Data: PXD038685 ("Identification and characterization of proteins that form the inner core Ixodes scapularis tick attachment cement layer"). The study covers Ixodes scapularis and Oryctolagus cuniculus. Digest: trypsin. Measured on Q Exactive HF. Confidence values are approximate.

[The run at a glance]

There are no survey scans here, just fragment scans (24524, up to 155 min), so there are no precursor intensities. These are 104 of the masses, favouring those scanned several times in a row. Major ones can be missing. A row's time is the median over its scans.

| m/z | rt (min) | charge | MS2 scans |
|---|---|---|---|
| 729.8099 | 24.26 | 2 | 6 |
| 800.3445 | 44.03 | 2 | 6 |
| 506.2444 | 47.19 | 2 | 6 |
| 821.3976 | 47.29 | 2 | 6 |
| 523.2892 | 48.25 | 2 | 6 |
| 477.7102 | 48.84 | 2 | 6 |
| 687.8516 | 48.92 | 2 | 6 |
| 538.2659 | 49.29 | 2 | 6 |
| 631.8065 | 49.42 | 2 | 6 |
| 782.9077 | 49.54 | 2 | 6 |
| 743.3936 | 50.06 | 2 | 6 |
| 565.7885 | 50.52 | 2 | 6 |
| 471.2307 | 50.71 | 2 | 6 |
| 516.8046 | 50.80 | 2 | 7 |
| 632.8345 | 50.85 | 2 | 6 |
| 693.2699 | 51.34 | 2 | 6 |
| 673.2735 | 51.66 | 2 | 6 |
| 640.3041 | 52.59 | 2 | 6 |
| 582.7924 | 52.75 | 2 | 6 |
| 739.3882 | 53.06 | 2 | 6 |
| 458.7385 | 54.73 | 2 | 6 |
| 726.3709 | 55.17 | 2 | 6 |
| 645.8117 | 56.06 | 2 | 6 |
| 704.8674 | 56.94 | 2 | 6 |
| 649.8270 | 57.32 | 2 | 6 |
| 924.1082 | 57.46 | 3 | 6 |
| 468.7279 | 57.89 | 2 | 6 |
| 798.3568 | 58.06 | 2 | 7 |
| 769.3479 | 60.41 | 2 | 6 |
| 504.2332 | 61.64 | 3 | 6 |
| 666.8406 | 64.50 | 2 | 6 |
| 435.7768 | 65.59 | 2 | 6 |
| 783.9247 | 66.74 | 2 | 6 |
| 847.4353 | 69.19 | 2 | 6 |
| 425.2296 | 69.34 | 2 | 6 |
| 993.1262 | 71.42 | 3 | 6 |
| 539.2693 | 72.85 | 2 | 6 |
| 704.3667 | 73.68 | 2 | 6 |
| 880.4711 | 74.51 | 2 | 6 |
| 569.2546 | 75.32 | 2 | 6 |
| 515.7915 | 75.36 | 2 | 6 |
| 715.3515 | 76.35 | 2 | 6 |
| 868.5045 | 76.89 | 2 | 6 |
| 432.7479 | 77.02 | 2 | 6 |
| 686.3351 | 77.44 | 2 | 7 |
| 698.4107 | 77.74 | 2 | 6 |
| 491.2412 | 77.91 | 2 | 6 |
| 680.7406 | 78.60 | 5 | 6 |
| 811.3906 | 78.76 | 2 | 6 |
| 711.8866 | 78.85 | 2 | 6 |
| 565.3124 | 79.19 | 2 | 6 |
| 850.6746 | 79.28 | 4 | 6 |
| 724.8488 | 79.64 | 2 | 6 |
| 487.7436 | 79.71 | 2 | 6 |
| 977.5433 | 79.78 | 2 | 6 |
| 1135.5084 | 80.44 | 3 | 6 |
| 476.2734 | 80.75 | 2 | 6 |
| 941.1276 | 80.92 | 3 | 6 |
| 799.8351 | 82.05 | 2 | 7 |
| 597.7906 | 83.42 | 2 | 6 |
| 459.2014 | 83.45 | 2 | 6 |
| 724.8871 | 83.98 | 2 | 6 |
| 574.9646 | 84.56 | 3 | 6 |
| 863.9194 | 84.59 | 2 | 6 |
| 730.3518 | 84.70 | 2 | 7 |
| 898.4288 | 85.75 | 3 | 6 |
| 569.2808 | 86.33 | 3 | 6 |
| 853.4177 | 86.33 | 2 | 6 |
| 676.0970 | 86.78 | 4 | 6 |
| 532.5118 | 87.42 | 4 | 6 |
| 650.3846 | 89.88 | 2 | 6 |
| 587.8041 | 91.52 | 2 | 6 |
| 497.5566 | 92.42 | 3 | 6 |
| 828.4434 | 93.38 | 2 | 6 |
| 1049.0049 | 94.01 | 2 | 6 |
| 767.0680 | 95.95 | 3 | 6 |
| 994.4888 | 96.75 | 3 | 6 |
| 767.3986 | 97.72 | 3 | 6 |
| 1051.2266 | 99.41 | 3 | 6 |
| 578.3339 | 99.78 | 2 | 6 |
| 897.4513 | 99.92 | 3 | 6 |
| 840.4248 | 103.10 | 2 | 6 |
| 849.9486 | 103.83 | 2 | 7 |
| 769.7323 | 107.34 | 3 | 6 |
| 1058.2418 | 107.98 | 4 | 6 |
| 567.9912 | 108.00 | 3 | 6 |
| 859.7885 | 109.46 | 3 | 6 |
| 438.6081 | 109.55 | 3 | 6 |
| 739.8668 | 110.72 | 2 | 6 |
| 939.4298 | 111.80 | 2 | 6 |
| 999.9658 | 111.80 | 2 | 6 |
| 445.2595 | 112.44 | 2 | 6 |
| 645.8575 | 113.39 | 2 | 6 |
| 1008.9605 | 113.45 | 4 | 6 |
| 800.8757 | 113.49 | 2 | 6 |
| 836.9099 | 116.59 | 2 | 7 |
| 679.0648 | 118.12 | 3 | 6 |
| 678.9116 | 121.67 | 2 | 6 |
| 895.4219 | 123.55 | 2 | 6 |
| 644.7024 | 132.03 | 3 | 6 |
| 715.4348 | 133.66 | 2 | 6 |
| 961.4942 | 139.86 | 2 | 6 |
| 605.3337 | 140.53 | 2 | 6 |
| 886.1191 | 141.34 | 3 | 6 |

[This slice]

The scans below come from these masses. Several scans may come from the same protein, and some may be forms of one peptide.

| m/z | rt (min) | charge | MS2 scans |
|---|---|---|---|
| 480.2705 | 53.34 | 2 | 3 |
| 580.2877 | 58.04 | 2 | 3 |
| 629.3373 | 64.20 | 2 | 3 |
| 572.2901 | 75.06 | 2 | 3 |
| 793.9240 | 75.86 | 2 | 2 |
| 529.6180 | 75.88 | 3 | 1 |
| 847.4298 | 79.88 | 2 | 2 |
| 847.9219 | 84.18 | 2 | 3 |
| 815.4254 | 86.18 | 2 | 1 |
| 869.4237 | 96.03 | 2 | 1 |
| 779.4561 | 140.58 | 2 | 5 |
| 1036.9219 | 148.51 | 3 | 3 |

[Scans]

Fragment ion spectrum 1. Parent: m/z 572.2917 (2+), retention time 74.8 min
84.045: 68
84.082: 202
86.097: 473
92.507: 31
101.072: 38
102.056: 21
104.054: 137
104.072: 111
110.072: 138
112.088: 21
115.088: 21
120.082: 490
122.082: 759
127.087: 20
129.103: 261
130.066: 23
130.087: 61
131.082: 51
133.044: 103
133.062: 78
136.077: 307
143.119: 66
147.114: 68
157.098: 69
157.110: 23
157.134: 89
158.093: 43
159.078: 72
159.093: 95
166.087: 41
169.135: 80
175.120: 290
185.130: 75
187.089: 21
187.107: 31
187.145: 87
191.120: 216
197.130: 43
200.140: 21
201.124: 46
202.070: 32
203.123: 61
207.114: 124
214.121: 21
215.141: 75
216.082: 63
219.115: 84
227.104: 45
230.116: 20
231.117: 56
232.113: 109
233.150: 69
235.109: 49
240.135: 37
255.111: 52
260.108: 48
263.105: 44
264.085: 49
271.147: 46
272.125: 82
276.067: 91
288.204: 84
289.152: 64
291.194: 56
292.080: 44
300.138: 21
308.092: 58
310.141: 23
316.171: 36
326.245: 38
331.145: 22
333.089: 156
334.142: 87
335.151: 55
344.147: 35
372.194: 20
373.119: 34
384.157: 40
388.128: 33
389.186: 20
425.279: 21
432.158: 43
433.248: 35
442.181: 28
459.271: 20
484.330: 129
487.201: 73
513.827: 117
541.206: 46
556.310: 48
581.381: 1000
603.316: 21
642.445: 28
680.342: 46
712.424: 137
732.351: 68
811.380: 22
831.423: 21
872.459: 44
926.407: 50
Top hit: VGDC[Carbamidomethyl]MPPVLR - almost certain
Assigned peaks: 175.12 = y1+, 288.20 = y2+, 484.33 = y4+, 581.38 = y5+, 291.19 = y5++, 712.42 = y6+, 872.46 = y7+, 157.10 = b2+, 272.13 = b3+, 432.16 = b4+, 157.11 = y1-H2O+, 158.09 = y1-NH3+, 129.10 = a2+, 333.09 = internal-GDC[Carbamidomethyl], 86.10 = imm L/I, 104.05 = imm M, 112.09 = imm R-NH3, 133.04 = imm C(cam)

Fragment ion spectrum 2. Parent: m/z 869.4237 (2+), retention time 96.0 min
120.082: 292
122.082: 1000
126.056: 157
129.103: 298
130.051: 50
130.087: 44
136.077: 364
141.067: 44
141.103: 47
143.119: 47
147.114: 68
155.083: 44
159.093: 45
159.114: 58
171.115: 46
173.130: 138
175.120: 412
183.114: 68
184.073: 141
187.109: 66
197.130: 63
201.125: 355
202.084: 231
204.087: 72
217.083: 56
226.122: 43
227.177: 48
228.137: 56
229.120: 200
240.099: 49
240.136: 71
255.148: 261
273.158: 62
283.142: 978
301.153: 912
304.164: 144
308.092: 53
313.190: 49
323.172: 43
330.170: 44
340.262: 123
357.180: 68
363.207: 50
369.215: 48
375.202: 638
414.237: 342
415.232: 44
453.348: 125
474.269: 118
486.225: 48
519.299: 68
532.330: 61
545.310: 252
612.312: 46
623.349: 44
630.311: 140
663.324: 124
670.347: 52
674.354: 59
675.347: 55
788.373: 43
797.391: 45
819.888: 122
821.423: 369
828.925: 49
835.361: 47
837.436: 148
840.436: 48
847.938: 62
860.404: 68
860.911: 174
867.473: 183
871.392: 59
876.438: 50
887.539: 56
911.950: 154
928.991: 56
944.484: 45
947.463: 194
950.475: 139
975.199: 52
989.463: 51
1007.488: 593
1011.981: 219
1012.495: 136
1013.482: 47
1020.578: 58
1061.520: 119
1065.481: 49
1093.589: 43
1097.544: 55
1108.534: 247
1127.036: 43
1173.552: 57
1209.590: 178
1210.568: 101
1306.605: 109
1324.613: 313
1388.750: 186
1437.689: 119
Top hit: [Carbamyl]-ASVIDTTGEFEAVAER - highly likely
Assigned peaks: 175.12 = y1+, 304.16 = y2+, 375.20 = y3+, 474.27 = y4+, 545.31 = y5+, 674.35 = y6+, 821.42 = y7+, 950.48 = y8+, 1007.49 = y9+, 1108.53 = y10+, 1209.59 = y11+, 1324.61 = y12+, 1437.69 = y13+, 202.08 = b2+, 301.15 = b3+, 414.24 = b4+, 630.31 = b6+, 788.37 = b8+, 989.46 = y9-H2O+, 1306.61 = y12-H2O+, 184.07 = b2-H2O+, 283.14 = b3-H2O+, 612.31 = b6-H2O+, 273.16 = a3+, 860.91 = prec-NH3++, 143.12 = internal-AV-CO, 159.11 = internal-SV-CO, 171.12 = internal-AV, 187.11 = internal-SV, 201.13 = internal-ID-CO, 217.08 = internal-DT, 229.12 = internal-ID, 330.17 = internal-IDT, 120.08 = imm F

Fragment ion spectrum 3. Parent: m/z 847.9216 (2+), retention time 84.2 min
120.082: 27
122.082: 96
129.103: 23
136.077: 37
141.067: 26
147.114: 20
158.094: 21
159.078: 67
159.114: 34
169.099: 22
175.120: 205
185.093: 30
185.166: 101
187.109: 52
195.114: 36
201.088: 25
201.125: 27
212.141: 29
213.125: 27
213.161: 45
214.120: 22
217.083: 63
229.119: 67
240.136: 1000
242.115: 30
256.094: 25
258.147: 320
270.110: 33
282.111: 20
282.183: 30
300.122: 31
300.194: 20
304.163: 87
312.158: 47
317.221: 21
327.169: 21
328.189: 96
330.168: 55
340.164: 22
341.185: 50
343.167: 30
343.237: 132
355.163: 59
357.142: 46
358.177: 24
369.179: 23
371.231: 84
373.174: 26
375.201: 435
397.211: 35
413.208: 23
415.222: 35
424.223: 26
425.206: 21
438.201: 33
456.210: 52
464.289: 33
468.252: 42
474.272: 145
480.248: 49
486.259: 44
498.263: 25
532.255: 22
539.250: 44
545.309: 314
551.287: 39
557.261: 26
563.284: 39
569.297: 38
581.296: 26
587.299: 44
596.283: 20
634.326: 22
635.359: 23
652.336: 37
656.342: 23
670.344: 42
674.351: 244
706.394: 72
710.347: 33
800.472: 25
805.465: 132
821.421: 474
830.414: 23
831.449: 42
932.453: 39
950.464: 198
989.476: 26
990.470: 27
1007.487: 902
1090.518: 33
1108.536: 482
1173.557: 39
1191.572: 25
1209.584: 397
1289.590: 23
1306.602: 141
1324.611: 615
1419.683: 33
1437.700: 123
Relative to scan 2, the neutral mass is about 43.00 Da lighter. Recurring here: scan 2's y6+, y7+, y8+, y9+, y10+, y11+, y12+ and y13+. Moved by the same mass: scan 2's b2+ to 159.08, b3+ to 258.15, b4+ to 371.23.
Top hit: ASVIDTTGEFEAVAER - almost certain
Assigned peaks: 175.12 = y1+, 304.16 = y2+, 375.20 = y3+, 474.27 = y4+, 545.31 = y5+, 674.35 = y6+, 821.42 = y7+, 950.46 = y8+, 1007.49 = y9+, 1108.54 = y10+, 1209.58 = y11+, 1324.61 = y12+, 1437.70 = y13+, 159.08 = b2+, 258.15 = b3+, 371.23 = b4+, 486.26 = b5+, 158.09 = y1-NH3+, 358.18 = y3-NH3+, 656.34 = y6-H2O+, 932.45 = y8-H2O+, 989.48 = y9-H2O+, 1090.52 = y10-H2O+, 1191.57 = y11-H2O+, 1306.60 = y12-H2O+, 1419.68 = y13-H2O+, 710.35 = y13-H2O++, 141.07 = b2-H2O+, 240.14 = b3-H2O+, 468.25 = b5-H2O+, 569.30 = b6-H2O+, 670.34 = b7-H2O+, 343.24 = a4+, 159.11 = internal-SV-CO, 169.10 = internal-SV-H2O, 185.17 = internal-VI-CO, 187.11 = internal-SV, 201.09 = internal-EA, 201.13 = internal-ID-CO, 213.16 = internal-VI, 217.08 = internal-DT, 229.12 = internal-ID, 282.18 = internal-SVI-H2O, 300.19 = internal-SVI, 312.16 = internal-IDT-H2O, 328.19 = internal-VID, 330.17 = internal-IDT, 415.22 = internal-SVID, 120.08 = imm F, 990.47 = y9-H2O+ M+1

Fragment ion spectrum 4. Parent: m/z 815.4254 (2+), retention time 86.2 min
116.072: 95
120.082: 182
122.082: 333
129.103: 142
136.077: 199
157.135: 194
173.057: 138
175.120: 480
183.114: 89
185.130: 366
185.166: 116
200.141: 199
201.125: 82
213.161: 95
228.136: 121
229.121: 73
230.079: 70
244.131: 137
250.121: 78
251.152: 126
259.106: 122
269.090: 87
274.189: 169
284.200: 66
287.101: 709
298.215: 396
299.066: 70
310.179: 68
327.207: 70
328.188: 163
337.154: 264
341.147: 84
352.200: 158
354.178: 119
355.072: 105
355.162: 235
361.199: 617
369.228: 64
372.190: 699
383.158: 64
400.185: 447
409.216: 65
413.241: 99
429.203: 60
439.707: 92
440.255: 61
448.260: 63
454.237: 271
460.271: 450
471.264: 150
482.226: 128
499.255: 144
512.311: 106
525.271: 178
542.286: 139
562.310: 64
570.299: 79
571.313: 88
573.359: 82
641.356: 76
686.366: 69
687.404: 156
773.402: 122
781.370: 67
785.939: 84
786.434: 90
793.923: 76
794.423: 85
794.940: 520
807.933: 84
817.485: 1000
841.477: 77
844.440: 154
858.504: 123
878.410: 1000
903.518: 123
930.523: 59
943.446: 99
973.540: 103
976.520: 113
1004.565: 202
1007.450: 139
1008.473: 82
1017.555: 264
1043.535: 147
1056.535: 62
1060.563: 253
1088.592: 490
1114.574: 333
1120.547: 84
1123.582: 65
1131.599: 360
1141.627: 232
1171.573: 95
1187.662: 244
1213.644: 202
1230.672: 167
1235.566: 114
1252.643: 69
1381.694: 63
Top hit: GDNIVASDK[Carbamyl]NIWVR - highly likely
Assigned peaks: 175.12 = y1+, 274.19 = y2+, 460.27 = y3+, 573.36 = y4+, 687.40 = y5+, 858.50 = y6+, 973.54 = y7+, 1060.56 = y8+, 1131.60 = y9+, 1230.67 = y10+, 173.06 = b2+, 287.10 = b3+, 400.19 = b4+, 499.26 = b5+, 570.30 = b6+, 943.45 = b9+, 841.48 = y6-NH3+, 1043.54 = y8-NH3+, 1114.57 = y9-NH3+, 1213.64 = y10-NH3+, 269.09 = b3-H2O+, 383.16 = b4-NH3+, 482.23 = b5-NH3+, 259.11 = a3+, 372.19 = a4+, 284.20 = internal-IVA, 327.21 = internal-NIV

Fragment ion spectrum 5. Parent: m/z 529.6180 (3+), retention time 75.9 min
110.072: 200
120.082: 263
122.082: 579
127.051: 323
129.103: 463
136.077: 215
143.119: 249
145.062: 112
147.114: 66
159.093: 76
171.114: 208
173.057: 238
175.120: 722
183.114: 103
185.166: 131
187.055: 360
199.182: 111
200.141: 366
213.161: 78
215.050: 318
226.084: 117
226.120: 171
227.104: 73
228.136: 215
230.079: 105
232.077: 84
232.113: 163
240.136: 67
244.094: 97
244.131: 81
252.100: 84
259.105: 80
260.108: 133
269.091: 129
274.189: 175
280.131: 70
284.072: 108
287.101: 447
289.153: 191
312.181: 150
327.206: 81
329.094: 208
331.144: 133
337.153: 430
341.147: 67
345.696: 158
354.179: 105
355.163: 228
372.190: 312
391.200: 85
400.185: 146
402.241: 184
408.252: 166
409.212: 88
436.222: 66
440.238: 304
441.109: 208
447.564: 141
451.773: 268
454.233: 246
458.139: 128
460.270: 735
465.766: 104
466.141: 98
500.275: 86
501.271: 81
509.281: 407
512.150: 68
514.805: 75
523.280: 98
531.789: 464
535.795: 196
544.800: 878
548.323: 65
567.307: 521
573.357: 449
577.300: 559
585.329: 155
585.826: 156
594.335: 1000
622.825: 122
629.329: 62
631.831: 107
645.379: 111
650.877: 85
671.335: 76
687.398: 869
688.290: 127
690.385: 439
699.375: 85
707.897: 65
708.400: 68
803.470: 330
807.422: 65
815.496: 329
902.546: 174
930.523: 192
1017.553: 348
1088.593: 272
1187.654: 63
Compared with scan 4, the neutral mass is about 43.00 Da lighter. Recurring here: scan 4's b2+, b3+, b4+, y1+, y2+, y3+, y4+ and y5+. Moved by the same mass: that scan's y6+ to 815.50, y7+ to 930.52, y8+ to 1017.55, y9+ to 1088.59, y10+ to 1187.65.
Top hit: GDNIVASDKNIWVR - almost certain
Assigned peaks: 175.12 = y1+, 274.19 = y2+, 460.27 = y3+, 573.36 = y4+, 687.40 = y5+, 815.50 = y6+, 408.25 = y6++, 930.52 = y7+, 465.77 = y7++, 1017.55 = y8+, 509.28 = y8++, 1088.59 = y9+, 544.80 = y9++, 1187.65 = y10+, 594.34 = y10++, 650.88 = y11++, 707.90 = y12++, 173.06 = b2+, 287.10 = b3+, 400.19 = b4+, 500.28 = y8-H2O++, 535.80 = y9-H2O++, 585.33 = y10-H2O++, 585.83 = y10-NH3++, 269.09 = b3-H2O+, 145.06 = a2+, 259.11 = a3+, 372.19 = a4+, 143.12 = internal-VA-CO, 171.11 = internal-VA, 185.17 = internal-IV-CO, 200.14 = internal-NI-CO, 213.16 = internal-IV, 228.14 = internal-NI, 230.08 = internal-DN, 244.13 = internal-DK, 327.21 = internal-NIV, 159.09 = imm W, 708.40 = y12++ M+1

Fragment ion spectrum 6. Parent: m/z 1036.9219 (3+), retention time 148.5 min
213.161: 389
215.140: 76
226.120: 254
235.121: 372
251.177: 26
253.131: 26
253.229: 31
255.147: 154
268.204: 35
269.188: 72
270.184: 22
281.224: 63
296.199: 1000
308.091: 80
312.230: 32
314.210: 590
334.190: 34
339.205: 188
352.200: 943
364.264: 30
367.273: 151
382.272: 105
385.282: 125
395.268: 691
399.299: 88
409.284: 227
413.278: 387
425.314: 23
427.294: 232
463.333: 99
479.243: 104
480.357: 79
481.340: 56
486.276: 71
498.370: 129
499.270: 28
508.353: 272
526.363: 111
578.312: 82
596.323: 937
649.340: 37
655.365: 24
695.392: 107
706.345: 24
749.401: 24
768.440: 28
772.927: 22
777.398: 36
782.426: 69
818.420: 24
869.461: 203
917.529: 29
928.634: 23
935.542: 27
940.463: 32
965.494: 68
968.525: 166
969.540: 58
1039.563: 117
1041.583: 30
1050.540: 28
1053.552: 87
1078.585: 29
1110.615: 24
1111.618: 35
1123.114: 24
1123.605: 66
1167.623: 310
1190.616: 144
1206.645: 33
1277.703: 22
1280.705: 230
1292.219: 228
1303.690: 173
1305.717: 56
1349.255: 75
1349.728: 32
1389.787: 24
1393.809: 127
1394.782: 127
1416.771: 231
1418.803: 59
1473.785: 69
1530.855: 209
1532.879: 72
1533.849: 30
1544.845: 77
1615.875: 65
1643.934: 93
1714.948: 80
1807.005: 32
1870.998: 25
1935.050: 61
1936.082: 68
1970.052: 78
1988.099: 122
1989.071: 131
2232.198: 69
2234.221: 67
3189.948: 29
Top hit: VLTVLPQIFYGAYLHLLGAAVSSVPFPHV - almost certain
Assigned peaks: 255.15 = y2+, 352.20 = y3+, 499.27 = y4+, 596.32 = y5+, 695.39 = y6+, 782.43 = y7+, 869.46 = y8+, 968.53 = y9+, 1039.56 = y10+, 1167.62 = y12+, 1280.71 = y13+, 1530.86 = y15+, 1643.93 = y16+, 1807.01 = y17+, 1935.05 = y19+, 213.16 = b2+, 314.21 = b3+, 413.28 = b4+, 526.36 = b5+, 334.19 = y3-H2O+, 296.20 = b3-H2O+, 395.27 = b4-H2O+, 508.35 = b5-H2O+, 1418.80 = b27-H2O++, 385.28 = a4+, 498.37 = a5+, 215.14 = internal-LT, 226.12 = internal-PQ, 235.12 = internal-PH, 339.21 = internal-LPQ, 427.29 = internal-LTVL, 479.24 = internal-PFPH, 486.28 = internal-PQIF, 649.34 = internal-PQIFY

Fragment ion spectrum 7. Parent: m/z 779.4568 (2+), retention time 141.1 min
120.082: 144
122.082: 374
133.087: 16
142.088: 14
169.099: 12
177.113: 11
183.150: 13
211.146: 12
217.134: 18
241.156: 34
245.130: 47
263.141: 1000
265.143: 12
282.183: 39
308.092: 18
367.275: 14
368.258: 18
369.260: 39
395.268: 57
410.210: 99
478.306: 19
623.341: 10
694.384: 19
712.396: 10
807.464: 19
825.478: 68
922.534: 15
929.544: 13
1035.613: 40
Top hit: IPALITSEPILFPF - almost certain
Assigned peaks: 263.14 = y2+, 410.21 = y3+, 211.15 = b2+, 282.18 = b3+, 395.27 = b4+, 825.48 = b8+, 922.53 = b9+, 1035.61 = b10+, 245.13 = y2-H2O+, 807.46 = b8-H2O+, 183.15 = a2+, 367.28 = a4+, 169.10 = internal-PA, 120.08 = imm F

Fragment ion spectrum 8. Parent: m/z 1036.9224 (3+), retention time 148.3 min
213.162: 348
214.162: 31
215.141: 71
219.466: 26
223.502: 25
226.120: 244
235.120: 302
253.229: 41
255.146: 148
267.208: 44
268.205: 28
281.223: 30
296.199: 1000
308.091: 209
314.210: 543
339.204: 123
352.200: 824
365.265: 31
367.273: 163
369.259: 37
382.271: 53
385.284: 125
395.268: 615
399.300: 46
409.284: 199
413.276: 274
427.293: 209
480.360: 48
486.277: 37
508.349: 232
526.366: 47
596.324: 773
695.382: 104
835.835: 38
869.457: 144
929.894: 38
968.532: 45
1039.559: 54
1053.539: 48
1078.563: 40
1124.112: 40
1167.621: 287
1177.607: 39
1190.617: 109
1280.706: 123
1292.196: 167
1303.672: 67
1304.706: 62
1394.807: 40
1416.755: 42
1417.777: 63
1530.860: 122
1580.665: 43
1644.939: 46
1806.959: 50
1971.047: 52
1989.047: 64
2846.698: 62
The same precursor as scan 6 and at about the same time. Shared peaks include that scan's y5+, y6+, y8+, y9+, y10+, y12+, y13+ and y15+.
Top hit: VLTVLPQIFYGAYLHLLGAAVSSVPFPHV - almost certain
Assigned peaks: 255.15 = y2+, 352.20 = y3+, 596.32 = y5+, 695.38 = y6+, 869.46 = y8+, 968.53 = y9+, 1039.56 = y10+, 1167.62 = y12+, 1280.71 = y13+, 1530.86 = y15+, 1292.20 = y24++, 213.16 = b2+, 314.21 = b3+, 413.28 = b4+, 526.37 = b5+, 296.20 = b3-H2O+, 395.27 = b4-H2O+, 508.35 = b5-H2O+, 385.28 = a4+, 215.14 = internal-LT, 226.12 = internal-PQ, 235.12 = internal-PH, 339.20 = internal-LPQ, 427.29 = internal-LTVL, 486.28 = internal-PQIF, 214.16 = b2+ M+1

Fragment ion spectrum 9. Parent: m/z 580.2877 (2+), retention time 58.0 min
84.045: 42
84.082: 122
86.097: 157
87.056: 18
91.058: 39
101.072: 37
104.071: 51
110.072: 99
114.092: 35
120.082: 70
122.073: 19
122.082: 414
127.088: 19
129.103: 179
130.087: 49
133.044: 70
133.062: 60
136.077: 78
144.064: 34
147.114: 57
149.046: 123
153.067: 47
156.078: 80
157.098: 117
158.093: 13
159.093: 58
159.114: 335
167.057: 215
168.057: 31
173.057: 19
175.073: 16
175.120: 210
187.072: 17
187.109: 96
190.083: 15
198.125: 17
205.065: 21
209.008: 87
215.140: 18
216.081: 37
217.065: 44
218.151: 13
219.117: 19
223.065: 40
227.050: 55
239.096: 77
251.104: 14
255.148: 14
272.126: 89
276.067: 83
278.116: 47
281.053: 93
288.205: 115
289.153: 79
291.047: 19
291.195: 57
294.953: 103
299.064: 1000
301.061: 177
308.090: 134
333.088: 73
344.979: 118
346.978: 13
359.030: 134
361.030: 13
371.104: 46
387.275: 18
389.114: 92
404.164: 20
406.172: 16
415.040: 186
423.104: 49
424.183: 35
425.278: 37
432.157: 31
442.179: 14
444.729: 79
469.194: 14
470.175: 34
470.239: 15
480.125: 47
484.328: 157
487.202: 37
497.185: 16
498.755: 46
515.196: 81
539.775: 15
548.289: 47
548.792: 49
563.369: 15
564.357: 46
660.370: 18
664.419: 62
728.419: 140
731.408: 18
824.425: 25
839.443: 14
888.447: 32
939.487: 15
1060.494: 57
Against scan 1, this peptide measures about 15.99 Da heavier. Recurring here: that scan's b2+, b3+, b4+, y1+, y2+, y4+ and y5++. Shifted by that mass: scan 1's y6+ to 728.42, y7+ to 888.45.
Top hit: VGDC[Carbamidomethyl]M[Oxidation]PPVLR - almost certain
Assigned peaks: 175.12 = y1+, 288.21 = y2+, 387.28 = y3+, 484.33 = y4+, 291.20 = y5++, 728.42 = y6+, 888.45 = y7+, 444.73 = y7++, 1060.49 = y9+, 157.10 = b2+, 272.13 = b3+, 432.16 = b4+, 158.09 = y1-NH3+, 564.36 = y5-NH3+, 664.42 = y6-CH4SO+, 515.20 = b5-CH4SO+, 129.10 = a2+, 404.16 = a4+, 548.29 = prec-CH4SO++, 333.09 = internal-GDC[Carbamidomethyl], 423.10 = internal-DC[Carbamidomethyl]M[Oxidation], 480.13 = internal-GDC[Carbamidomethyl]M[Oxidation], 86.10 = imm L/I, 133.04 = imm C(cam), 548.79 = prec-CH4SO++ M+1

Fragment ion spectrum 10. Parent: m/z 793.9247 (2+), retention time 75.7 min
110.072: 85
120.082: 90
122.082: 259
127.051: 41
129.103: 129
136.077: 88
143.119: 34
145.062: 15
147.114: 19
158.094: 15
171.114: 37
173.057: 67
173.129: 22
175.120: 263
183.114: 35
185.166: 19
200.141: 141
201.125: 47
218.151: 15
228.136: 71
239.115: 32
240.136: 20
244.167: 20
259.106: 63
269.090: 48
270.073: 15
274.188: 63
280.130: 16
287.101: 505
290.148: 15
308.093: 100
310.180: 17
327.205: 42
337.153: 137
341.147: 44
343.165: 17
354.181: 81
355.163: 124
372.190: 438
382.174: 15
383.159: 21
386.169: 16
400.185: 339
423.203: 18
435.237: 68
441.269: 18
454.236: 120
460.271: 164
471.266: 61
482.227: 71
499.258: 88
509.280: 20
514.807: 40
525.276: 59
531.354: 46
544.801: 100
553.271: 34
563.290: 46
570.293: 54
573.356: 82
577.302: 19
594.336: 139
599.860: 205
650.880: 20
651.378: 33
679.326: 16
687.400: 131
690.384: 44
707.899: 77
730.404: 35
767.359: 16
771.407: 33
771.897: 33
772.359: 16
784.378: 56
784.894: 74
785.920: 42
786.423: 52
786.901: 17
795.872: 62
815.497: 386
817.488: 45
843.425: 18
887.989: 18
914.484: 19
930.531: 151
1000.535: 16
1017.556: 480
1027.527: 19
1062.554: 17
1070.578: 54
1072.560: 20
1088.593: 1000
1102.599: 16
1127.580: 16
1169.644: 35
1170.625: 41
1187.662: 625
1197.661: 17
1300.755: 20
The same neutral mass as scan 5, at another charge and at about the same time. Recurring here: scan 5's y8+, y8++, y9+, y9++, y10+, y10++, y11++ and y12++.
Top hit: GDNIVASDKNIWVR - almost certain
Assigned peaks: 175.12 = y1+, 274.19 = y2+, 460.27 = y3+, 573.36 = y4+, 687.40 = y5+, 815.50 = y6+, 930.53 = y7+, 1017.56 = y8+, 509.28 = y8++, 1088.59 = y9+, 544.80 = y9++, 1187.66 = y10+, 594.34 = y10++, 1300.76 = y11+, 650.88 = y11++, 707.90 = y12++, 173.06 = b2+, 287.10 = b3+, 400.19 = b4+, 499.26 = b5+, 570.29 = b6+, 772.36 = b8+, 1127.58 = b11+, 158.09 = y1-NH3+, 1000.54 = y8-NH3+, 1070.58 = y9-H2O+, 1169.64 = y10-H2O+, 1170.63 = y10-NH3+, 269.09 = b3-H2O+, 270.07 = b3-NH3+, 382.17 = b4-H2O+, 383.16 = b4-NH3+, 482.23 = b5-NH3+, 553.27 = b6-NH3+, 145.06 = a2+, 259.11 = a3+, 372.19 = a4+, 143.12 = internal-VA-CO, 171.11 = internal-VA, 200.14 = internal-NI-CO, 228.14 = internal-NI, 327.21 = internal-NIV, 343.17 = internal-DNI

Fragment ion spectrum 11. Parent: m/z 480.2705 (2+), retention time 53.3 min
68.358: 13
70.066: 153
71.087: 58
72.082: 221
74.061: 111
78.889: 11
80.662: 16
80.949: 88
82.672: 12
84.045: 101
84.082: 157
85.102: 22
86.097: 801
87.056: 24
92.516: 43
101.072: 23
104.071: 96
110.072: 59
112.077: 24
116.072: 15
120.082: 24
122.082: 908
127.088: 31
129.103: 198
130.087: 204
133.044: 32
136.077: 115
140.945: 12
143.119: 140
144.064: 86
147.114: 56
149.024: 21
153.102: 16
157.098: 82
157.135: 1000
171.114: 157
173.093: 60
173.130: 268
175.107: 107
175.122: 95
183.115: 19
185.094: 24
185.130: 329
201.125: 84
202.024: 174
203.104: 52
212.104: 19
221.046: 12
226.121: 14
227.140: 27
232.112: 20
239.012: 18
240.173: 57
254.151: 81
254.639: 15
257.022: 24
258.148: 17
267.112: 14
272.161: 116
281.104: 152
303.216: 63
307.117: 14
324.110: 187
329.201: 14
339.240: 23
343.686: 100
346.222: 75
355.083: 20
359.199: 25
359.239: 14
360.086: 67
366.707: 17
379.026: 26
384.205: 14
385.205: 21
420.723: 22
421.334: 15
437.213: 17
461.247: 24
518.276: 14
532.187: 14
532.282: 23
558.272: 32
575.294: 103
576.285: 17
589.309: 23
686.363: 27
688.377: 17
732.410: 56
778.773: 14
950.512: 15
Top hit: ALSLNDK[Carbamyl]R - more likely than not
Assigned peaks: 175.12 = y1+, 346.22 = y2+, 461.25 = y3+, 575.29 = y4+, 688.38 = y5+, 185.13 = b2+, 272.16 = b3+, 329.20 = y2-NH3+, 558.27 = y4-NH3+, 254.15 = b3-H2O+, 384.21 = b7-H2O++, 157.14 = a2+, 86.10 = imm L/I, 87.06 = imm N

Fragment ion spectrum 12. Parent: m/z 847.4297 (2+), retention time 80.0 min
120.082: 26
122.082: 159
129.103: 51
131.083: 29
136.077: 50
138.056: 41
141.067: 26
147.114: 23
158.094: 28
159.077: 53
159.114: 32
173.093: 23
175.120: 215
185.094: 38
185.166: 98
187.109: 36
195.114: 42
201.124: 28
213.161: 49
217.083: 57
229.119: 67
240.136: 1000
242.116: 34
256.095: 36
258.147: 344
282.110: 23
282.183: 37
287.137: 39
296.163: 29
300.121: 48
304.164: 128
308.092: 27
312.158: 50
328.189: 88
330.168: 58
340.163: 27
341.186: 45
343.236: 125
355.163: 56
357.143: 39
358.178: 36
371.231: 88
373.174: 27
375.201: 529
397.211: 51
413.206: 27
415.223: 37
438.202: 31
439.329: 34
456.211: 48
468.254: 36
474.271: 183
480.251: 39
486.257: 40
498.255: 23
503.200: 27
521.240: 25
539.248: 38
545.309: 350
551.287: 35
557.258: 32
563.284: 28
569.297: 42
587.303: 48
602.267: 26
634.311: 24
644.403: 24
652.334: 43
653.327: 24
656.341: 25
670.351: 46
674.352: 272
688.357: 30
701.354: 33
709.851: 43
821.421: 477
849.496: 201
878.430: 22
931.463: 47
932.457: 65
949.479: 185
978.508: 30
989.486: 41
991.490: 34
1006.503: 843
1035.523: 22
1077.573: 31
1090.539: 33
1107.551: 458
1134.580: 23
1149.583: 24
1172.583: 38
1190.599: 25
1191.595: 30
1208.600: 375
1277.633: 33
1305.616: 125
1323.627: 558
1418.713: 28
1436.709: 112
Top hit: ASVIDTTGQFEAVAER - almost certain
Assigned peaks: 175.12 = y1+, 304.16 = y2+, 375.20 = y3+, 474.27 = y4+, 545.31 = y5+, 674.35 = y6+, 821.42 = y7+, 949.48 = y8+, 1006.50 = y9+, 1107.55 = y10+, 1208.60 = y11+, 1323.63 = y12+, 1436.71 = y13+, 159.08 = b2+, 258.15 = b3+, 371.23 = b4+, 486.26 = b5+, 587.30 = b6+, 688.36 = b7+, 158.09 = y1-NH3+, 287.14 = y2-NH3+, 358.18 = y3-NH3+, 656.34 = y6-H2O+, 931.46 = y8-H2O+, 932.46 = y8-NH3+, 1305.62 = y12-H2O+, 1418.71 = y13-H2O+, 709.85 = y13-H2O++, 141.07 = b2-H2O+, 240.14 = b3-H2O+, 569.30 = b6-H2O+, 670.35 = b7-H2O+, 131.08 = a2+, 343.24 = a4+, 159.11 = internal-SV-CO, 185.17 = internal-VI-CO, 187.11 = internal-SV, 201.12 = internal-ID-CO, 213.16 = internal-VI, 217.08 = internal-DT, 229.12 = internal-ID, 312.16 = internal-IDT-H2O, 328.19 = internal-VID, 330.17 = internal-IDT, 415.22 = internal-SVID, 120.08 = imm F

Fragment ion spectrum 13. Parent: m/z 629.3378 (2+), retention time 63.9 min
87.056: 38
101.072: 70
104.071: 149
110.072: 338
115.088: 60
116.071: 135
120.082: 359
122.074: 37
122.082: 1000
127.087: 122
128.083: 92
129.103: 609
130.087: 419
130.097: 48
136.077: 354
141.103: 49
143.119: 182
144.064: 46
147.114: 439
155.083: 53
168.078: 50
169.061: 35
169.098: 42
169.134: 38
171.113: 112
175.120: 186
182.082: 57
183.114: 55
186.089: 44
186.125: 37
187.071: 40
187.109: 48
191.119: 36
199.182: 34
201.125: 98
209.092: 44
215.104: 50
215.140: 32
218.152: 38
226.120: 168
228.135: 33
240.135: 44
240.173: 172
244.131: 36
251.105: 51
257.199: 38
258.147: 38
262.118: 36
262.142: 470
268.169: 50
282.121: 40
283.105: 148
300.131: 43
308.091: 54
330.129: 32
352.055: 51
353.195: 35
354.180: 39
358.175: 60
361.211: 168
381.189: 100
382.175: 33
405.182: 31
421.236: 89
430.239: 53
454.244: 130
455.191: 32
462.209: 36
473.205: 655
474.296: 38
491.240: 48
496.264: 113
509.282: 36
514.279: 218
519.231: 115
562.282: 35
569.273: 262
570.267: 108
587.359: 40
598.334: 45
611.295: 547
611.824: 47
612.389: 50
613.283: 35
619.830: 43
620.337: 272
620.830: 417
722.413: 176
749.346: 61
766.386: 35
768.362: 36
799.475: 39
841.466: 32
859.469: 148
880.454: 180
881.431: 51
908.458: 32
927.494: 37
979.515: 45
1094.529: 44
Top hit: QGNVHTFLVDK - almost certain
Assigned peaks: 147.11 = y1+, 262.14 = y2+, 361.21 = y3+, 474.30 = y4+, 722.41 = y6+, 859.47 = y7+, 430.24 = y7++, 186.09 = b2+, 300.13 = b3+, 129.10 = y1-H2O+, 130.09 = y1-NH3+, 244.13 = y2-H2O+, 353.20 = y6-NH3++, 841.47 = y7-H2O+, 421.24 = y7-H2O++, 168.08 = b2-H2O+, 169.06 = b2-NH3+, 282.12 = b3-H2O+, 283.11 = b3-NH3+, 381.19 = b4-H2O+, 382.18 = b4-NH3+, 519.23 = b5-NH3+, 979.52 = b9-NH3+, 1094.53 = b10-NH3+, 101.07 = a1+, 620.34 = prec-H2O++, 620.83 = prec-NH3++, 87.06 = imm N, 110.07 = imm H, 120.08 = imm F

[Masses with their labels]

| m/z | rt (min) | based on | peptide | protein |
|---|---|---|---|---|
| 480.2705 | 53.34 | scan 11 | ALSLNDK[Carbamyl]R (uncertain) | Salivary anticoagulant protein P23 (F6KSY2), if the peptide is right |
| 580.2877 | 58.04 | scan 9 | VGDC[Carbamidomethyl]M[Oxidation]PPVLR | Salivary anticoagulant protein P23 (F6KSY2) |
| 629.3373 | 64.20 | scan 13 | QGNVHTFLVDK | Salivary anticoagulant protein P23 (F6KSY2) |
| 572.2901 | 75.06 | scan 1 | VGDC[Carbamidomethyl]MPPVLR | Salivary anticoagulant protein P23 (F6KSY2) |
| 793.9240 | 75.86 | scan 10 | GDNIVASDKNIWVR | Salivary anticoagulant protein P23 (F6KSY2) |
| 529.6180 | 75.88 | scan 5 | GDNIVASDKNIWVR | Salivary anticoagulant protein P23 (F6KSY2) |
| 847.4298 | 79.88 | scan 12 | ASVIDTTGQFEAVAER | Salivary anticoagulant protein P23 (F6KSY2) |
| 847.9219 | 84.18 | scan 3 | ASVIDTTGEFEAVAER | Salivary anticoagulant protein P23 (F6KSY2) (or a close relative) |
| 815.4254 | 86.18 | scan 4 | GDNIVASDK[Carbamyl]NIWVR | Salivary anticoagulant protein P23 (F6KSY2) |
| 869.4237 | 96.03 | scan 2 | [Carbamyl]-ASVIDTTGEFEAVAER | Salivary anticoagulant protein P23 (F6KSY2) (or a close relative) |
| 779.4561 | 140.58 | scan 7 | IPALITSEPILFPF | Salivary anticoagulant protein P23 (F6KSY2) |
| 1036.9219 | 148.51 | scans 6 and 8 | VLTVLPQIFYGAYLHLLGAAVSSVPFPHV | Salivary anticoagulant protein P23 (F6KSY2) |

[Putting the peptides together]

- Scans 1, 2, 3, 4, 5, 6, 7, 8, 9, 10, 12 and 13: 7 peptides of Salivary anticoagulant protein P23 (F6KSY2). These scans cover residues 36-49, 89-98, 123-152, 155-165 and 194-222 of its 222 residues. 1 of the peptides could also come from a close relative. Scan 11 may belong here too.